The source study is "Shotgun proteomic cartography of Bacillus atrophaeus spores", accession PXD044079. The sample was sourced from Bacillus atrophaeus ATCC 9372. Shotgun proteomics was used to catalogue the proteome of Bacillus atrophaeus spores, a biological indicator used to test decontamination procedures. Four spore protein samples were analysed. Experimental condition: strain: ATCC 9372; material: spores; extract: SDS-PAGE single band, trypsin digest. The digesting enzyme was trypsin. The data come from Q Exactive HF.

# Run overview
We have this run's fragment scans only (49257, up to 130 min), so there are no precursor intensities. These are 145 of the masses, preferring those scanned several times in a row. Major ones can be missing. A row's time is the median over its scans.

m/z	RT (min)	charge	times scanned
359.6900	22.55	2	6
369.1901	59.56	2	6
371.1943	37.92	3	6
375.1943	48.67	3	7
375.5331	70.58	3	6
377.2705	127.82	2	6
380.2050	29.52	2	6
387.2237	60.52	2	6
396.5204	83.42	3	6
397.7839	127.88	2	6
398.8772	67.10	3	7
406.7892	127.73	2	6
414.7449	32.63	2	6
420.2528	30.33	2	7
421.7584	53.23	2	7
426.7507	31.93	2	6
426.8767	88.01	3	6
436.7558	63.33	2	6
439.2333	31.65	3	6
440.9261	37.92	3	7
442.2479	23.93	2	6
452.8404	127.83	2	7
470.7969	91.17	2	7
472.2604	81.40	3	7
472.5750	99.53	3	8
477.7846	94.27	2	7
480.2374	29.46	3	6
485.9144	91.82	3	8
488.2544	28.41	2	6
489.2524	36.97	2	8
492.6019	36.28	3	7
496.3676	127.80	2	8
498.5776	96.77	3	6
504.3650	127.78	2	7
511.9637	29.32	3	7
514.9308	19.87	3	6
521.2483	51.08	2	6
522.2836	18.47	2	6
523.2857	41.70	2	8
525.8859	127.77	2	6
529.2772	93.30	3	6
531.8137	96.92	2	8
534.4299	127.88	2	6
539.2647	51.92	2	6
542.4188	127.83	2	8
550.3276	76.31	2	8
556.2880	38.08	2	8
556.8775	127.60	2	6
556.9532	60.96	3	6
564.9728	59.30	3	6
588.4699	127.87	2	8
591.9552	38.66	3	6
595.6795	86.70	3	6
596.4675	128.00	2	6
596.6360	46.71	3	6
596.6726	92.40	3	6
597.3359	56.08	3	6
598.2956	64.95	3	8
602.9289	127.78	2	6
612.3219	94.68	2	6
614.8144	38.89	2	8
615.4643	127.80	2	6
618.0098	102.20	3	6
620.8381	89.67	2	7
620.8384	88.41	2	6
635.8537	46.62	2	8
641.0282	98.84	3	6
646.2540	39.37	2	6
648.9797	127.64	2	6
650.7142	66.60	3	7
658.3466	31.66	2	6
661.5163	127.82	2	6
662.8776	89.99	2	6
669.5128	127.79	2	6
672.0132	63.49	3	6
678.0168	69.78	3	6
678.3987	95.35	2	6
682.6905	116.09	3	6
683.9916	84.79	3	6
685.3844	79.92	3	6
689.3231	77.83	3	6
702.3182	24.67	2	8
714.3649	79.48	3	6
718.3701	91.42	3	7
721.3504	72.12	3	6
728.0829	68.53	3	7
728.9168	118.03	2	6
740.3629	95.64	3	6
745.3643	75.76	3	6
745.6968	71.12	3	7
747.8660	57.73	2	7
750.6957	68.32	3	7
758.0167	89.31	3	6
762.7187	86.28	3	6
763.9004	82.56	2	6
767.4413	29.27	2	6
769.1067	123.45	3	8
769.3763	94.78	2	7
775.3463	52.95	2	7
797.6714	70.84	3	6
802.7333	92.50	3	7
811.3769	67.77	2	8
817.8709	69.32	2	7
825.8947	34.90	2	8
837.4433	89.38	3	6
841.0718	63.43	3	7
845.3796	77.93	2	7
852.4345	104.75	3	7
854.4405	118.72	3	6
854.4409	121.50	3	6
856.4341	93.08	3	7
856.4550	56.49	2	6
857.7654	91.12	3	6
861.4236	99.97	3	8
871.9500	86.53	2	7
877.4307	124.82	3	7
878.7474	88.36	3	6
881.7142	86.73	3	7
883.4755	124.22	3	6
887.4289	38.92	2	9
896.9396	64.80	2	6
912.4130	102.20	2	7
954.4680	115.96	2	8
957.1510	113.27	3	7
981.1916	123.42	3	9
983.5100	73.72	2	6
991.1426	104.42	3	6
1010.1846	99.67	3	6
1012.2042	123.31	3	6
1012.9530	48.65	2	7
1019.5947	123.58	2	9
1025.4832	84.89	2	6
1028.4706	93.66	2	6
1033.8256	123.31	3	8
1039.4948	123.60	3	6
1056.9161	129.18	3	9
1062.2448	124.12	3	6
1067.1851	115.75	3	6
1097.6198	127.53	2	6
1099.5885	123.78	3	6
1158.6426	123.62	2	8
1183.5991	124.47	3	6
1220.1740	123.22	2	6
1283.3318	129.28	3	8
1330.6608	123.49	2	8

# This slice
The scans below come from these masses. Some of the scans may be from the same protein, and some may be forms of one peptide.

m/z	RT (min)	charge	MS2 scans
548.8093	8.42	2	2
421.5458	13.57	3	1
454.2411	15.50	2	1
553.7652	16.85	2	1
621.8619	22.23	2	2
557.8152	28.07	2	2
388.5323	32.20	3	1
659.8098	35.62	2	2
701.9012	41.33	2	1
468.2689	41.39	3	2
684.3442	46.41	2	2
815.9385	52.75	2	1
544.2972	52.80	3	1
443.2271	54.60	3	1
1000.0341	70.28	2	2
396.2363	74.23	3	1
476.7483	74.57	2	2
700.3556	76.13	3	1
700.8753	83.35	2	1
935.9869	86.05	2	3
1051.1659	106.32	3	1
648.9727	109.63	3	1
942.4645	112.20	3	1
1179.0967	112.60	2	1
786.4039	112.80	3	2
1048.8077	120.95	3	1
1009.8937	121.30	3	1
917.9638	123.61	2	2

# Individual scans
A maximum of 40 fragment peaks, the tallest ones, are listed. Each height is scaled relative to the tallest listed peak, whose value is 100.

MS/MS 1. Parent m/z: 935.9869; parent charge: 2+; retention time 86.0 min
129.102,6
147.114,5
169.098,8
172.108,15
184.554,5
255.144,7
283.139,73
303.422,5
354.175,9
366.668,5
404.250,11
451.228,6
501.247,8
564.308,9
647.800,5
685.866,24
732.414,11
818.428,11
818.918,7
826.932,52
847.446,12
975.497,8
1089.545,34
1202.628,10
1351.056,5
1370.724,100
Call: AFPGQPAINQDSQISGLK
Match probability: 0.99
Matched peaks:
1370.724 y13
283.139 int(PGQ)
826.932 y16^2+
1089.545 y10
685.866 y13^2+
847.446 y8
818.428 y16-NH3^2+
404.250 y4
732.414 y7
1202.628 y11
354.175 int(GQPA)
501.247 b5
169.098 int(PA)
975.497 y9
451.228 int(PGQPA)
129.102 y1-H2O
147.114 y1

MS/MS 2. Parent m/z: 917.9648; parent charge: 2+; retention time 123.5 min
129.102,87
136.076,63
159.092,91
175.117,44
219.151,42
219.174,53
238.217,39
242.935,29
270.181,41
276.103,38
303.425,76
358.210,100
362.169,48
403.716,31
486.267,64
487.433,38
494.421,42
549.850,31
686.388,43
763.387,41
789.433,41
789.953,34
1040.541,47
Call: unassigned

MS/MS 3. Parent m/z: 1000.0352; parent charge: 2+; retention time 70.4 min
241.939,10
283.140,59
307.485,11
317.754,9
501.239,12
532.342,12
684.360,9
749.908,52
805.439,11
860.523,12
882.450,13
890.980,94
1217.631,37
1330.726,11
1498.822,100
Relative to scan 1, the neutral mass is about 128.10 Da heavier. Recurring here: scan 1's b5. Moved by the same mass: that scan's y4 to 532.342 (y5 here), y7 to 860.523 (y8 here), y10 to 1217.631 (y11 here), y11 to 1330.726 (y12 here), y13 to 1498.822 (y14 here).
Call: AFPGQPAINQDSQISGLKK
Match probability: 0.90
Matched peaks:
1498.822 y14
890.980 y17^2+
283.140 int(PGQ)
749.908 y14^2+
1217.631 y11
882.450 y17-NH3^2+
501.239 b5
532.342 y5
860.523 y8
805.439 y15-NH3^2+
1330.726 y12

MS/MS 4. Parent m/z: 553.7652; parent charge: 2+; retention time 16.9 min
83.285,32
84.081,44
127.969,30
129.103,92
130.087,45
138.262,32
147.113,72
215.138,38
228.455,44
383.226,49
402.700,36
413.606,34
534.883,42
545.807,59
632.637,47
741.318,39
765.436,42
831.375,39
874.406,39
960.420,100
Call: TDRWGGSAEK
Match probability: 0.60
Matched peaks:
960.420 b9
129.103 y1-H2O
147.113 y1
130.087 y1-NH3
84.081 Imm-K-NH3
831.375 b8

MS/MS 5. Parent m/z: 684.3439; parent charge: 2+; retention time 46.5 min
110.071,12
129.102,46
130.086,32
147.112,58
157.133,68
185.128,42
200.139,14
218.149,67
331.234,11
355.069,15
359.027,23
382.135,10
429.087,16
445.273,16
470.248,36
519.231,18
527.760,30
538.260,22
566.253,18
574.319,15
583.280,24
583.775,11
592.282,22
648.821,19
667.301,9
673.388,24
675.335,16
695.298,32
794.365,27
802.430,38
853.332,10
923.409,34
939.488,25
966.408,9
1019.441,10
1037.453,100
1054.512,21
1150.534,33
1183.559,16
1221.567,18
Call: ALEDHEVENIAK
Match probability: 0.99
Matched peaks:
1037.453 b9
157.133 a2
218.149 y2
147.112 y1
129.102 y1-H2O
185.128 b2
802.430 y7
470.248 y8^2+
923.409 b8
1150.534 b10
695.298 b6
130.086 y1-NH3
527.760 y9^2+
794.365 b7
939.488 y8
673.388 y6
583.280 y10-H2O^2+
592.282 y10^2+
538.260 a5
1054.512 y9
648.821 y11^2+
519.231 b9^2+
1221.567 b11
566.253 b5
675.335 precursor-H2O^2+
445.273 y4
1183.559 y10
574.319 y5
200.139 y2-H2O
110.071 Imm-H
583.775 y10-NH3^2+
331.234 y3
1019.441 b9-H2O
382.135 int(EDH)
667.301 a6

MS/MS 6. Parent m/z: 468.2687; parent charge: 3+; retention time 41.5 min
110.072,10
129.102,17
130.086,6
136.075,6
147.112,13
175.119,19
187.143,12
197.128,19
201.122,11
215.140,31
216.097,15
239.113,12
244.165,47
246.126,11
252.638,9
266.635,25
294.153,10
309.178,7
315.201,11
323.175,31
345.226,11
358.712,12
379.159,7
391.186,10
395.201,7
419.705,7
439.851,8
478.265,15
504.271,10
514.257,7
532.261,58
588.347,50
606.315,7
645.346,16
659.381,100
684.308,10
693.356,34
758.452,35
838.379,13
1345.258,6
Call: THGVHLVAGSVAVR
Match probability: 0.99
Matched peaks:
659.381 y7
532.261 b5
588.347 y6
758.452 y8
323.175 b6^2+
266.635 b5^2+
175.119 y1
645.346 b6
216.097 int(AGS)
239.113 b2
345.226 y3
504.271 a5
110.072 Imm-H
294.153 int(HGV)
395.201 b4
514.257 b5-H2O

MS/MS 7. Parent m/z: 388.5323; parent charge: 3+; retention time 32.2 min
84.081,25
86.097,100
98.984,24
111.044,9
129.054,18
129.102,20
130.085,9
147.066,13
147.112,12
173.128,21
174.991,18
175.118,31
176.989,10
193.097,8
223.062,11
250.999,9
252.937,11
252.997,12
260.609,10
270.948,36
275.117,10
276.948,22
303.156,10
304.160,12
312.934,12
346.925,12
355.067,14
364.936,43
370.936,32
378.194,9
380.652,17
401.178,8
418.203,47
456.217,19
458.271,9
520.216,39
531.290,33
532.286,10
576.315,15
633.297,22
Call: TRM[+15.9949]DLLNER
Match probability: 0.99
Matched peaks:
86.097 Imm-L/I
418.203 y3
520.216 b4
531.290 y4
175.118 y1
633.297 b5
456.217 b4-CH4SO
304.160 y2
260.609 b4^2+
401.178 y3-NH3

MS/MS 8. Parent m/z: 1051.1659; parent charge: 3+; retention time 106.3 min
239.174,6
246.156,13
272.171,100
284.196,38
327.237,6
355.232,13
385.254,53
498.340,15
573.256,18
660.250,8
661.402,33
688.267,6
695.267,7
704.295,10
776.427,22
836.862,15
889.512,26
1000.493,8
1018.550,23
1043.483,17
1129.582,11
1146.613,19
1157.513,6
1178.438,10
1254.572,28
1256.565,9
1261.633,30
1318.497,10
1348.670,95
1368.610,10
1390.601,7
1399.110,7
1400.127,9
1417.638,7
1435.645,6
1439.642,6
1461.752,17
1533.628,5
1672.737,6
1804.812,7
Call: IAVAPM[+15.9949]THYSSNEDGTISDQELDYIIPR
Match probability: 0.99
Matched peaks:
272.171 y2
1348.670 y11
385.254 y3
284.196 b3
661.402 y5
1261.633 y10
889.512 y7
1018.550 y8
776.427 y6
1146.613 y9
1461.752 y12
836.862 b16-H2O^2+
498.340 y4
355.232 b4
1129.582 y9-NH3
1000.493 b9
1417.638 b13
327.237 a4

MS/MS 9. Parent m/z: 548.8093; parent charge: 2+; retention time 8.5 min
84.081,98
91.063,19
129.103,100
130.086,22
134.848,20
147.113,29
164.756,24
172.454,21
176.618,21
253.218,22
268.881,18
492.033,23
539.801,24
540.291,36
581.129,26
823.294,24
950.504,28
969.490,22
Call: no confident match

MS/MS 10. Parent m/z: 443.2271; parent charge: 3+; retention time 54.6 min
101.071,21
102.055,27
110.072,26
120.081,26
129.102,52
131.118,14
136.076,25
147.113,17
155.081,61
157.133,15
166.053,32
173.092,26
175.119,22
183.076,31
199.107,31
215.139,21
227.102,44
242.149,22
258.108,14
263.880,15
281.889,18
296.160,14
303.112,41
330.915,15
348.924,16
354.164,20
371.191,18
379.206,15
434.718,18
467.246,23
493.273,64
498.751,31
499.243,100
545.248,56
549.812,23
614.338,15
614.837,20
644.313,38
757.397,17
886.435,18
Call: EALQELVNKHM[+15.9949]
Match probability: 0.99
Matched peaks:
499.243 y8-NH3^2+
545.248 y4
303.112 y2
644.313 y5
166.053 y1
183.076 b2-H2O
498.751 y8-H2O^2+
102.055 a1
110.072 Imm-H
173.092 a2
242.149 int(LQ)
101.071 Imm-Q
371.191 int(LQE)
886.435 y7
434.718 y7-H2O^2+
757.397 y6
379.206 y6^2+
258.108 int(QE)
296.160 b3-H2O

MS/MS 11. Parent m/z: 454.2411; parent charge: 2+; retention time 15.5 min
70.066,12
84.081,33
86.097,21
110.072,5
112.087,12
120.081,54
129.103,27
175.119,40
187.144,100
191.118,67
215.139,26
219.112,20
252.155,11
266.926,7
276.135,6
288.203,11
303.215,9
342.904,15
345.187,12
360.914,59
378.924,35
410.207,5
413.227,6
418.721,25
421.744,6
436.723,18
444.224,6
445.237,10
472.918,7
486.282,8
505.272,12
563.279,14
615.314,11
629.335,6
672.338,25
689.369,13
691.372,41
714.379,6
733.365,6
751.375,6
Call: AFGEATRR
Match probability: 0.99
Matched peaks:
191.118 a2
120.081 Imm-F
175.119 y1
672.338 y6-NH3
418.721 y7^2+
219.112 b2
689.369 y6
112.087 Imm-R-NH3
345.187 y6^2+
615.314 y5-NH3
252.155 y4^2+
445.237 precursor-H2O^2+
486.282 y4-NH3
733.365 b7
276.135 b3
410.207 y7-NH3^2+

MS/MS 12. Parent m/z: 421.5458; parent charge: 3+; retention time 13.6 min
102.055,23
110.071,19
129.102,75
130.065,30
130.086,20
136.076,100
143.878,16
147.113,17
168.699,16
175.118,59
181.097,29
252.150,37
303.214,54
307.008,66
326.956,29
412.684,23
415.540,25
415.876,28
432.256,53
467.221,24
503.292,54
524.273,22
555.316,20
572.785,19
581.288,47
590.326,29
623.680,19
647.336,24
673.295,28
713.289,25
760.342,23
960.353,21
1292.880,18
Call: TDRWGGSAEKR
Match probability: 0.99
Matched peaks:
175.118 y1
303.214 y2
503.292 y4
432.256 y3
581.288 y10^2+
252.150 y4^2+
590.326 y5
415.876 precursor-NH3^3+
673.295 b6
415.540 precursor-H2O^3+
647.336 y6
102.055 Imm-E
760.342 b7
572.785 y10-NH3^2+

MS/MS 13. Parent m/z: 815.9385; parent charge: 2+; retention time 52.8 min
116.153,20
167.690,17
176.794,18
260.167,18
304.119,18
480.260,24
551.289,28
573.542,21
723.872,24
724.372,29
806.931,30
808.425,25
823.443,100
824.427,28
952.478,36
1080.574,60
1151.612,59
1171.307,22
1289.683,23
Call: AIASHAKEPFALGYR
Match probability: 0.90
Matched peaks:
823.443 y7
1080.574 y9
1151.612 y10
952.478 y8
806.931 precursor-H2O^2+
724.372 y13^2+ M+1
551.289 b6
808.425 b8
723.872 y13^2+

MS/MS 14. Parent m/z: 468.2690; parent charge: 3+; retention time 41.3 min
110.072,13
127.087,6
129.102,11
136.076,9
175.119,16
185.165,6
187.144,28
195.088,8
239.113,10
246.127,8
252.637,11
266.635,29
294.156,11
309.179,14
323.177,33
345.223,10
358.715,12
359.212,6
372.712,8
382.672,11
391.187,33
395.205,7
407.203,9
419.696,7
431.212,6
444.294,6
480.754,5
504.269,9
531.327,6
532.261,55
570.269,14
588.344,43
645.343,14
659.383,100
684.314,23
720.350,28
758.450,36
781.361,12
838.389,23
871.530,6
The same precursor as scan 6 and at about the same time. The peaks in common include that scan's b5^2+, b6, b6^2+, y1, y3, y6, y7 and y8.
Call: THGVHLVAGSVAVR
Match probability: 0.99
Matched peaks:
659.383 y7
532.261 b5
588.344 y6
758.450 y8
323.177 b6^2+
266.635 b5^2+
175.119 y1
645.343 b6
110.072 Imm-H
294.156 int(HGV)
239.113 b2
345.223 y3
504.269 a5
195.088 int(HG)
372.712 b7^2+
395.205 b4
444.294 y4
431.212 int(HGVH)
531.327 y5
871.530 y9
Probable co-eluting peptide: VGPNYTMR, charge 2, m/z 469.23; its peaks: y4 570.269, y5 684.314, y6 781.361, y7 838.389

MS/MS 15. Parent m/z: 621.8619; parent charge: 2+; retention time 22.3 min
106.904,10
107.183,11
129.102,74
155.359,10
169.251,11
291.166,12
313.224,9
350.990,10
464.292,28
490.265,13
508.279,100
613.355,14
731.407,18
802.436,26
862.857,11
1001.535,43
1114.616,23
Call: KLAQAIQAQGSK
Match probability: 0.99
Matched peaks:
129.102 y1-H2O
1001.535 y10
802.436 y8
1114.616 y11
731.407 y7
613.355 precursor-NH3^2+
490.265 y5
291.166 y3
313.224 b3

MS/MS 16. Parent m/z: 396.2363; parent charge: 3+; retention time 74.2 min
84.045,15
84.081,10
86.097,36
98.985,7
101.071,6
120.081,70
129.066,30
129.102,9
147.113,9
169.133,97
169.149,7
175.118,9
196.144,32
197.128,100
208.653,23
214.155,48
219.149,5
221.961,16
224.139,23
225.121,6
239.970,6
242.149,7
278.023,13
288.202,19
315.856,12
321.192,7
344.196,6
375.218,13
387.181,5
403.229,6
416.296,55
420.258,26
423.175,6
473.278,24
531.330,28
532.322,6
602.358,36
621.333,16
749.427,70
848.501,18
Call: QIPVFADLRK
Match probability: 0.99
Matched peaks:
197.128 int(PV)
169.133 int(PV-CO)
749.427 y6
120.081 Imm-F
416.296 y3
214.155 a2
602.358 y5
86.097 Imm-L/I
531.330 y4
420.258 b4-H2O
473.278 y8^2+
208.653 y3^2+
224.139 b2-H2O
848.501 y7
84.045 Imm-Q-NH3
375.218 y6^2+
315.856 y8^3+
84.081 Imm-K-NH3
147.113 y1
129.102 y1-H2O
242.149 b2
321.192 b3-H2O
101.071 a1
344.196 int(PVF)
225.121 b2-NH3

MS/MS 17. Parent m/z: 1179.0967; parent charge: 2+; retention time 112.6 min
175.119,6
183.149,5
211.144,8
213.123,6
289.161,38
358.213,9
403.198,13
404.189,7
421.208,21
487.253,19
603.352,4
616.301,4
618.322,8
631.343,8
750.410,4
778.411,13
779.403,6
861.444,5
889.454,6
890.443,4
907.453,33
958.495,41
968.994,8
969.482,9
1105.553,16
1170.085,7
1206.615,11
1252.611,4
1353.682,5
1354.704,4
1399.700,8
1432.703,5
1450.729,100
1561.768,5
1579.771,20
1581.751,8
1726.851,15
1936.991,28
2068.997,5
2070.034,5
Call: KYEPLFEPFTFPSGVTIDNR
Match probability: 0.99
Matched peaks:
1450.729 y13
958.495 y9
289.161 y2
907.453 b7
1936.991 y17
421.208 b3
1579.771 y14
487.253 int(EPLF)
1105.553 y10
1726.851 y15
403.198 b3-H2O
778.411 b6
1206.615 y11
358.213 int(PLF)
968.994 y17^2+
631.343 b5
211.144 int(PL)
1399.700 b11
618.322 y5
1170.085 precursor-H2O^2+
404.189 y3
889.454 b7-H2O
175.119 y1
1353.682 y12
183.149 int(PL-CO)
2068.997 b18
1561.768 y14-H2O
861.444 y8
1432.703 y13-H2O
890.443 b7-NH3
603.352 a5
1252.611 b10

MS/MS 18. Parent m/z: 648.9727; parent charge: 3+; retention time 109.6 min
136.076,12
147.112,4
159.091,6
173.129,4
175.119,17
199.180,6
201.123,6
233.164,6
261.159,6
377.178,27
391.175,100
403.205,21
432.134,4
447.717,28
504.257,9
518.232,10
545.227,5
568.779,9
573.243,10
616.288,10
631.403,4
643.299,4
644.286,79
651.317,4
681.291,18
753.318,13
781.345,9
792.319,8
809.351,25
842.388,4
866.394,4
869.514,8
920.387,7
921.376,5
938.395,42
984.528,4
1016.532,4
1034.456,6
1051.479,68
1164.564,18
Call: no peptide assigned

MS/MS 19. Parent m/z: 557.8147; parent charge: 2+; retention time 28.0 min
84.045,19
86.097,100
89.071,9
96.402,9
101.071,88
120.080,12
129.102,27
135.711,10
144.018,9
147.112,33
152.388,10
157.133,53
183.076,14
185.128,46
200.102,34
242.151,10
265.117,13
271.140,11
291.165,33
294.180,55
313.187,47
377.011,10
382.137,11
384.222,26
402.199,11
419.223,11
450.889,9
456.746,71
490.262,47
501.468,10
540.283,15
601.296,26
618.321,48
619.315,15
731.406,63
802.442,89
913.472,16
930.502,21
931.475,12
Relative to scan 15, the neutral mass is about 128.09 Da lighter. The peaks in common include scan 15's y3, y5, y7 and y8. Shifted by that mass: that scan's b3 to 185.128 (b2 here).
Call: LAQAIQAQGSK
Match probability: 0.99
Matched peaks:
86.097 Imm-L/I
802.442 y8
101.071 Imm-Q
456.746 y9-H2O^2+
731.406 y7
157.133 a2
618.321 y6
490.262 y5
313.187 b3
185.128 b2
200.102 int(AQ)
147.112 y1
291.165 y3
129.102 y1-H2O
384.222 b4
601.296 y6-NH3
930.502 y9
84.045 Imm-Q-NH3
913.472 y9-NH3
402.199 y4-NH3
419.223 y4
271.140 int(AQA)
242.151 int(IQ)

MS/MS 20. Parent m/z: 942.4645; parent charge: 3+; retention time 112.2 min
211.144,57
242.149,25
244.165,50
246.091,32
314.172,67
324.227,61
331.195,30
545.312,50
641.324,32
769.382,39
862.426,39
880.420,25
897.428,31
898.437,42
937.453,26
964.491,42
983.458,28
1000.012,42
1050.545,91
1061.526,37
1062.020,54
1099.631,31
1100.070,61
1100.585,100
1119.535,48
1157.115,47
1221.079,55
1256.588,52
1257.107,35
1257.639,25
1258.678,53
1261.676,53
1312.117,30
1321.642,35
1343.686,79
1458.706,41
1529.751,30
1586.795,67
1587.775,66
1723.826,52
Call: AIEAGFDGVEIHGAN[+0.9840]GYLIQQFYSPK
Match probability: 0.90
Matched peaks:
1343.686 y11
314.172 b3
1221.079 y22^2+
1062.020 y19^2+ M+1
1256.588 y23^2+
1723.826 y15
244.165 y2
1458.706 y12
769.382 y6
862.426 y15^2+
1061.526 y19^2+
641.324 y5
897.428 y7
1312.117 y24-H2O^2+
331.195 y3
1529.751 y13
880.420 y7-NH3

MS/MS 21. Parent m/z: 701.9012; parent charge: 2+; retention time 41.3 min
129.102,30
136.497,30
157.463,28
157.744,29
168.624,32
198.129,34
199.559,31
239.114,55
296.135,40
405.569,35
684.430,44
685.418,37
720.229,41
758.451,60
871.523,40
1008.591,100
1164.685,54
The same neutral mass as scan 14, at another charge and at about the same time. The peaks in common include that scan's b2, y8 and y9.
Call: THGVHLVAGSVAVR
Match probability: 0.90
Matched peaks:
1008.591 y10
758.451 y8
239.114 b2
1164.685 y12
296.135 b3
871.523 y9

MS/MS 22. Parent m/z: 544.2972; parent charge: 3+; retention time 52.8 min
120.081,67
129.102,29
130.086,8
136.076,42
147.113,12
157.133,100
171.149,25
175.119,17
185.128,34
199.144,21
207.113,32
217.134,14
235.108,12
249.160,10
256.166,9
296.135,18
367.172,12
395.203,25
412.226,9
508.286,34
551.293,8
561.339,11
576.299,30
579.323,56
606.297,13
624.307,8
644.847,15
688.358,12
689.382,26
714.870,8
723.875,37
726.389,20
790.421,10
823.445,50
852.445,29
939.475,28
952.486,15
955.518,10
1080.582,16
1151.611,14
Same neutral mass as scan 13, at another charge and at about the same time. Shared peaks include scan 13's b6, y7, y8, y9, y10 and y13^2+.
Call: AIASHAKEPFALGYR
Match probability: 0.99
Matched peaks:
157.133 a2
120.081 Imm-F
579.323 y5
823.445 y7
136.076 Imm-Y
723.875 y13^2+
185.128 b2
508.286 y4
395.203 y3
726.389 y6
296.135 int(ASH)
175.119 y1
1080.582 y9
644.847 y11^2+
952.486 y8
1151.611 y10
688.358 y12^2+
367.172 int(ASHA)
790.421 b8-H2O
412.226 y7^2+
256.166 b3
551.293 b6
714.870 y13-H2O^2+

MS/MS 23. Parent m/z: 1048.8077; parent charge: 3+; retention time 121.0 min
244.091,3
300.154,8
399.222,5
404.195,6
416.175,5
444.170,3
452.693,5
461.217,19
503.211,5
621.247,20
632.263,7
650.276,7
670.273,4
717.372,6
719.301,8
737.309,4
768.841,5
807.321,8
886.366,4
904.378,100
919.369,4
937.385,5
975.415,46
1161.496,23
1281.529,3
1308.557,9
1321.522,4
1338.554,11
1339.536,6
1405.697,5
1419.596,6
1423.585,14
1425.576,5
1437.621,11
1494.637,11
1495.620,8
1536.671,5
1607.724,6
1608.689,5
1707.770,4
Call: ATDQSFSAETNEGVVLADFWAPWC[+57.0215]GPC[+57.0215]K at M+1
Match probability: 0.90
Matched peaks:
904.378 y7
975.415 y8
1161.496 y9
621.247 y5
461.217 y4
1423.585 y11
1494.637 y12
1338.554 b13
1437.621 b14
1308.557 y10
807.321 y6
719.301 b7-H2O
300.154 int(LAD)
632.263 b6-H2O
650.276 b6
1607.724 y13
1419.596 b14-H2O
404.195 y3
937.385 b9
452.693 y7^2+
399.222 int(VLAD)
1536.671 b15
416.175 b4
503.211 b5
1321.522 b13-NH3
737.309 b7
919.369 b9-H2O
244.091 int(DQ)
444.170 int(PWC[+57.0215])
1281.529 b12

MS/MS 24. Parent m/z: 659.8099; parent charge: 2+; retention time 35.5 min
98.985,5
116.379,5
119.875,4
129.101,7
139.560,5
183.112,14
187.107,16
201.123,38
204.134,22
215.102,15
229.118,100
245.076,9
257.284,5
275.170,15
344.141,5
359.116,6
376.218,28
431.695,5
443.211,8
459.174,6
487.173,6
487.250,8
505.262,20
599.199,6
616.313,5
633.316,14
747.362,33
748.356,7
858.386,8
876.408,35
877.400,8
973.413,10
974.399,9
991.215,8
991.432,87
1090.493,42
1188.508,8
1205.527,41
Call: IDVDENQETAGK
Match probability: 0.99
Matched peaks:
229.118 b2
991.432 y9
1090.493 y10
1205.527 y11
201.123 a2
876.408 y8
747.362 y7
376.218 y4
204.134 y2
505.262 y5
187.107 y2-NH3
215.102 int(DV)
275.170 y3
633.316 y6
973.413 y9-H2O
245.076 int(DE)
974.399 y9-NH3
858.386 y8-H2O
443.211 b4
1188.508 y11-NH3
487.250 y5-H2O
129.101 y1-H2O
459.174 int(DVDE)

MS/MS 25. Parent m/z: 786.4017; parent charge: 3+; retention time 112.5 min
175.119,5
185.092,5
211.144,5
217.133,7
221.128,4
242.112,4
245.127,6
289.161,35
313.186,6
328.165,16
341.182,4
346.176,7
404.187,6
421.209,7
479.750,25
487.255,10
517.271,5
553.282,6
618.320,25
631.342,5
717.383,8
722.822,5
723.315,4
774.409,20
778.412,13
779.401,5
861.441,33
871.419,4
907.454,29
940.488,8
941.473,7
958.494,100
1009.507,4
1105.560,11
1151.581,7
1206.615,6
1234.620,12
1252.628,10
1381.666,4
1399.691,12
The same neutral mass as scan 17, in a different charge state and at about the same time. The peaks in common include scan 17's y1, y2, y3, y5, y8, y9, y10 and y11.
Call: KYEPLFEPFTFPSGVTIDNR
Match probability: 0.99
Matched peaks:
958.494 y9
289.161 y2
861.441 y8
907.454 b7
618.320 y5
479.750 y9^2+
774.409 y7
328.165 int(PFT-H2O)
778.412 b6
1234.620 b10-H2O
1399.691 b11
1105.560 y10
1252.628 b10
487.255 int(EPLF)
940.488 y9-H2O
717.383 y6
346.176 int(PFT)
217.133 int(PF-CO)
421.209 b3
941.473 y9-NH3
1151.581 b9
1206.615 y11
245.127 int(PF)
404.187 y3
553.282 y10^2+
185.092 int(PS)
211.144 int(PL)
175.119 y1
517.271 y4
631.342 b5
341.182 int(PSGV)
242.112 int(PSG)

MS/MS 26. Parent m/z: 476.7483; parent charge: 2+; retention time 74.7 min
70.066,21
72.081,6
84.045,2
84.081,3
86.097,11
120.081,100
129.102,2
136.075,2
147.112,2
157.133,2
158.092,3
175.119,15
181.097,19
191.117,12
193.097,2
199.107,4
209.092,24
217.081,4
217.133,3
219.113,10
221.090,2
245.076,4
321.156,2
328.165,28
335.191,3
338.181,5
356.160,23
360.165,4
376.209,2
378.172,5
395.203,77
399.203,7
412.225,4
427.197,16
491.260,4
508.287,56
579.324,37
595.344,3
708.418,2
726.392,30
Against scan 22, this peptide measures about 678.39 Da lighter. Recurring here: scan 22's y1, y3, y4, y5, y6 and y7^2+.
Call: EPFALGYR
Match probability: 0.99
Matched peaks:
120.081 Imm-F
395.203 y3
508.287 y4
579.324 y5
726.392 y6
209.092 b2-H2O
356.160 b3-H2O
70.066 Imm-P
427.197 b4-H2O
175.119 y1
191.117 int(FA-CO)
86.097 Imm-L/I
219.113 int(FA)
378.172 y3-NH3
338.181 y2
491.260 y4-NH3
199.107 a2
412.225 y7^2+
158.092 y1-NH3
193.097 int(GY-CO)
84.045 Imm-E-H2O
221.090 int(GY)
136.075 Imm-Y
321.156 y2-NH3

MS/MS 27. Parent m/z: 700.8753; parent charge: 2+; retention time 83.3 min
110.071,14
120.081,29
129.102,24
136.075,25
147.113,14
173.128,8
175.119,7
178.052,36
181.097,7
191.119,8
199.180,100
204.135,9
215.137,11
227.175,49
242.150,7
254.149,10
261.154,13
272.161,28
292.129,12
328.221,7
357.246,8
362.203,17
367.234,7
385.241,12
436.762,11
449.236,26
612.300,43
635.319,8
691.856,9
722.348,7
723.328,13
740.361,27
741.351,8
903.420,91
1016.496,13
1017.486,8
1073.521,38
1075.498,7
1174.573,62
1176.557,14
Call: LLTGLYQYSTGGK
Match probability: 0.99
Matched peaks:
199.180 a2
903.420 y8
1174.573 y11
227.175 b2
612.300 y6
1073.521 y10
272.161 int(LTG)
740.361 y7
449.236 y5
136.075 Imm-Y
129.102 y1-H2O
362.203 y4
147.113 y1
1016.496 y9
261.154 y3
723.328 y7-NH3
292.129 int(YQ)
385.241 b4
215.137 int(LT)
254.149 int(LTG-H2O)
691.856 precursor-H2O^2+
204.135 y2
357.246 a4
635.319 y12-H2O^2+
367.234 b4-H2O
328.221 b3
722.348 y7-H2O

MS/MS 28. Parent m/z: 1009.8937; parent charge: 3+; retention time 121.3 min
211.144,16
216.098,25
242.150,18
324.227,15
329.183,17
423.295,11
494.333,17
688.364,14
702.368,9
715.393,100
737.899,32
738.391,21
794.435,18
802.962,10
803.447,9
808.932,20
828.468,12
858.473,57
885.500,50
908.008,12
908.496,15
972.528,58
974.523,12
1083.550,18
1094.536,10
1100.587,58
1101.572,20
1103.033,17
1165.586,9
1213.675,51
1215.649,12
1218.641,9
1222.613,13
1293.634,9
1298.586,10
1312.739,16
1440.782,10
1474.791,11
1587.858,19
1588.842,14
Call: VPLIAVGSIHTADEALQVIQSGIPLAAMGR
Match probability: 0.90
Matched peaks:
715.393 y7
972.528 y10
1100.587 y11
858.473 b17^2+
1213.675 y12
885.500 y9
737.899 b15^2+
216.098 int(QS)
1587.858 b16
1083.550 y11-NH3
794.435 b16^2+
242.150 int(LQ)
494.333 b5
329.183 int(IQS)
1312.739 y13
211.144 int(PL)
324.227 int(PLI)
908.008 b18^2+
828.468 y8
1474.791 b15
423.295 b4
1440.782 y14
702.368 b14^2+

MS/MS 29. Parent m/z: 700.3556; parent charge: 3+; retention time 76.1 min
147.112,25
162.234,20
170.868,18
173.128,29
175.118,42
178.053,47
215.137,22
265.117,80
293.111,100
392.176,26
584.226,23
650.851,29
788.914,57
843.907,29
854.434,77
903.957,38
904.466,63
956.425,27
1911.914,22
Call: YEVMYIIRPNVDDESKK
Match probability: 0.90
Matched peaks:
293.111 b2
265.117 a2
854.434 y14^2+
904.466 y15^2+ M+1
788.914 y13^2+
903.957 y15^2+
650.851 y11^2+
392.176 b3
147.112 y1

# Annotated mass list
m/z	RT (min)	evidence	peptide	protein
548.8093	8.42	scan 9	unlabelled	-
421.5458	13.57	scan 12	TDRWGGSAEKR	NADH-dependent flavin oxidoreductase (A0ABN3ZAP5)
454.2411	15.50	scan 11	AFGEATRR	NADH-dependent flavin oxidoreductase (A0ABN3ZAP5)
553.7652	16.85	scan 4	TDRWGGSAEK (uncertain)	NADH-dependent flavin oxidoreductase (A0ABN3ZAP5), if the peptide is right
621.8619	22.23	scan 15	KLAQAIQAQGSK	NADH-dependent flavin oxidoreductase (A0ABN3ZAP5)
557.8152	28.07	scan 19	LAQAIQAQGSK	NADH-dependent flavin oxidoreductase (A0ABN3ZAP5)
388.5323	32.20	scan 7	TRM[+15.9949]DLLNER	NADH-dependent flavin oxidoreductase (A0ABN3ZAP5)
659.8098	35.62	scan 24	IDVDENQETAGK	Thioredoxin (A0ABM5LZH4)
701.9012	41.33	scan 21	THGVHLVAGSVAVR	Hydrolase (A0ABM5LW32)
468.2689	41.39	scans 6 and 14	THGVHLVAGSVAVR	Hydrolase (A0ABM5LW32)
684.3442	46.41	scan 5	ALEDHEVENIAK	NADH-dependent flavin oxidoreductase (A0ABN3ZAP5)
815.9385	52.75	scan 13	AIASHAKEPFALGYR	NADH-dependent flavin oxidoreductase (A0ABN3ZAP5)
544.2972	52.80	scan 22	AIASHAKEPFALGYR	NADH-dependent flavin oxidoreductase (A0ABN3ZAP5)
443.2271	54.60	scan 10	EALQELVNKHM[+15.9949]	Thioredoxin (A0ABM5LZH4)
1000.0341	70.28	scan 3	AFPGQPAINQDSQISGLKK	NADH-dependent flavin oxidoreductase (A0ABN3ZAP5)
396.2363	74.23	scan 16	QIPVFADLRK	Hydrolase (A0ABM5LW32)
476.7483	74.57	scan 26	EPFALGYR	NADH-dependent flavin oxidoreductase (A0ABN3ZAP5)
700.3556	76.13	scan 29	YEVMYIIRPNVDDESKK	rpsF
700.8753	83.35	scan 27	LLTGLYQYSTGGK	serine-type D-Ala-D-Ala carboxypeptidase (A0ABM5LY36)
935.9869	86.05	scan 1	AFPGQPAINQDSQISGLK	NADH-dependent flavin oxidoreductase (A0ABN3ZAP5)
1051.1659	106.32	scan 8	IAVAPM[+15.9949]THYSSNEDGTISDQELDYIIPR	NADH-dependent flavin oxidoreductase (A0ABN3ZAP5)
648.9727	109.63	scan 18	unlabelled	-
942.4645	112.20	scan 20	AIEAGFDGVEIHGAN[+0.9840]GYLIQQFYSPK	NADH-dependent flavin oxidoreductase (A0ABN3ZAP5)
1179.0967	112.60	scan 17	KYEPLFEPFTFPSGVTIDNR	NADH-dependent flavin oxidoreductase (A0ABN3ZAP5)
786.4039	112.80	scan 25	KYEPLFEPFTFPSGVTIDNR	NADH-dependent flavin oxidoreductase (A0ABN3ZAP5)
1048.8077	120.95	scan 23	ATDQSFSAETNEGVVLADFWAPWC[+57.0215]GPC[+57.0215]K at M+1	Thioredoxin (A0ABM5LZH4)
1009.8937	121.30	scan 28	VPLIAVGSIHTADEALQVIQSGIPLAAMGR	NADH-dependent flavin oxidoreductase (A0ABN3ZAP5)
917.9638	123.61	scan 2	unlabelled	-

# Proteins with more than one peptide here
- Scans 1, 3, 5, 7, 8, 11, 12, 13, 15, 17, 19, 20, 22, 25, 26 and 28: 14 peptides of NADH-dependent flavin oxidoreductase (BATR1942_10410, A0ABN3ZAP5). These scans cover residues 4-51, 71-100, 138-183, 188-198, 212-226, 277-285 and 290-319 of its 372 residues. Scan 4 may belong here too.
- Scans 6, 14, 16 and 21: 2 peptides of Hydrolase (BATR1942_04540, A0ABM5LW32). These scans cover residues 74-87 and 247-256 of its 259 residues.
- Scans 10, 23 and 24: 3 peptides of Thioredoxin (BATR1942_12010, A0ABM5LZH4). These scans cover residues 6-33, 55-66 and 94-104 of its 104 residues.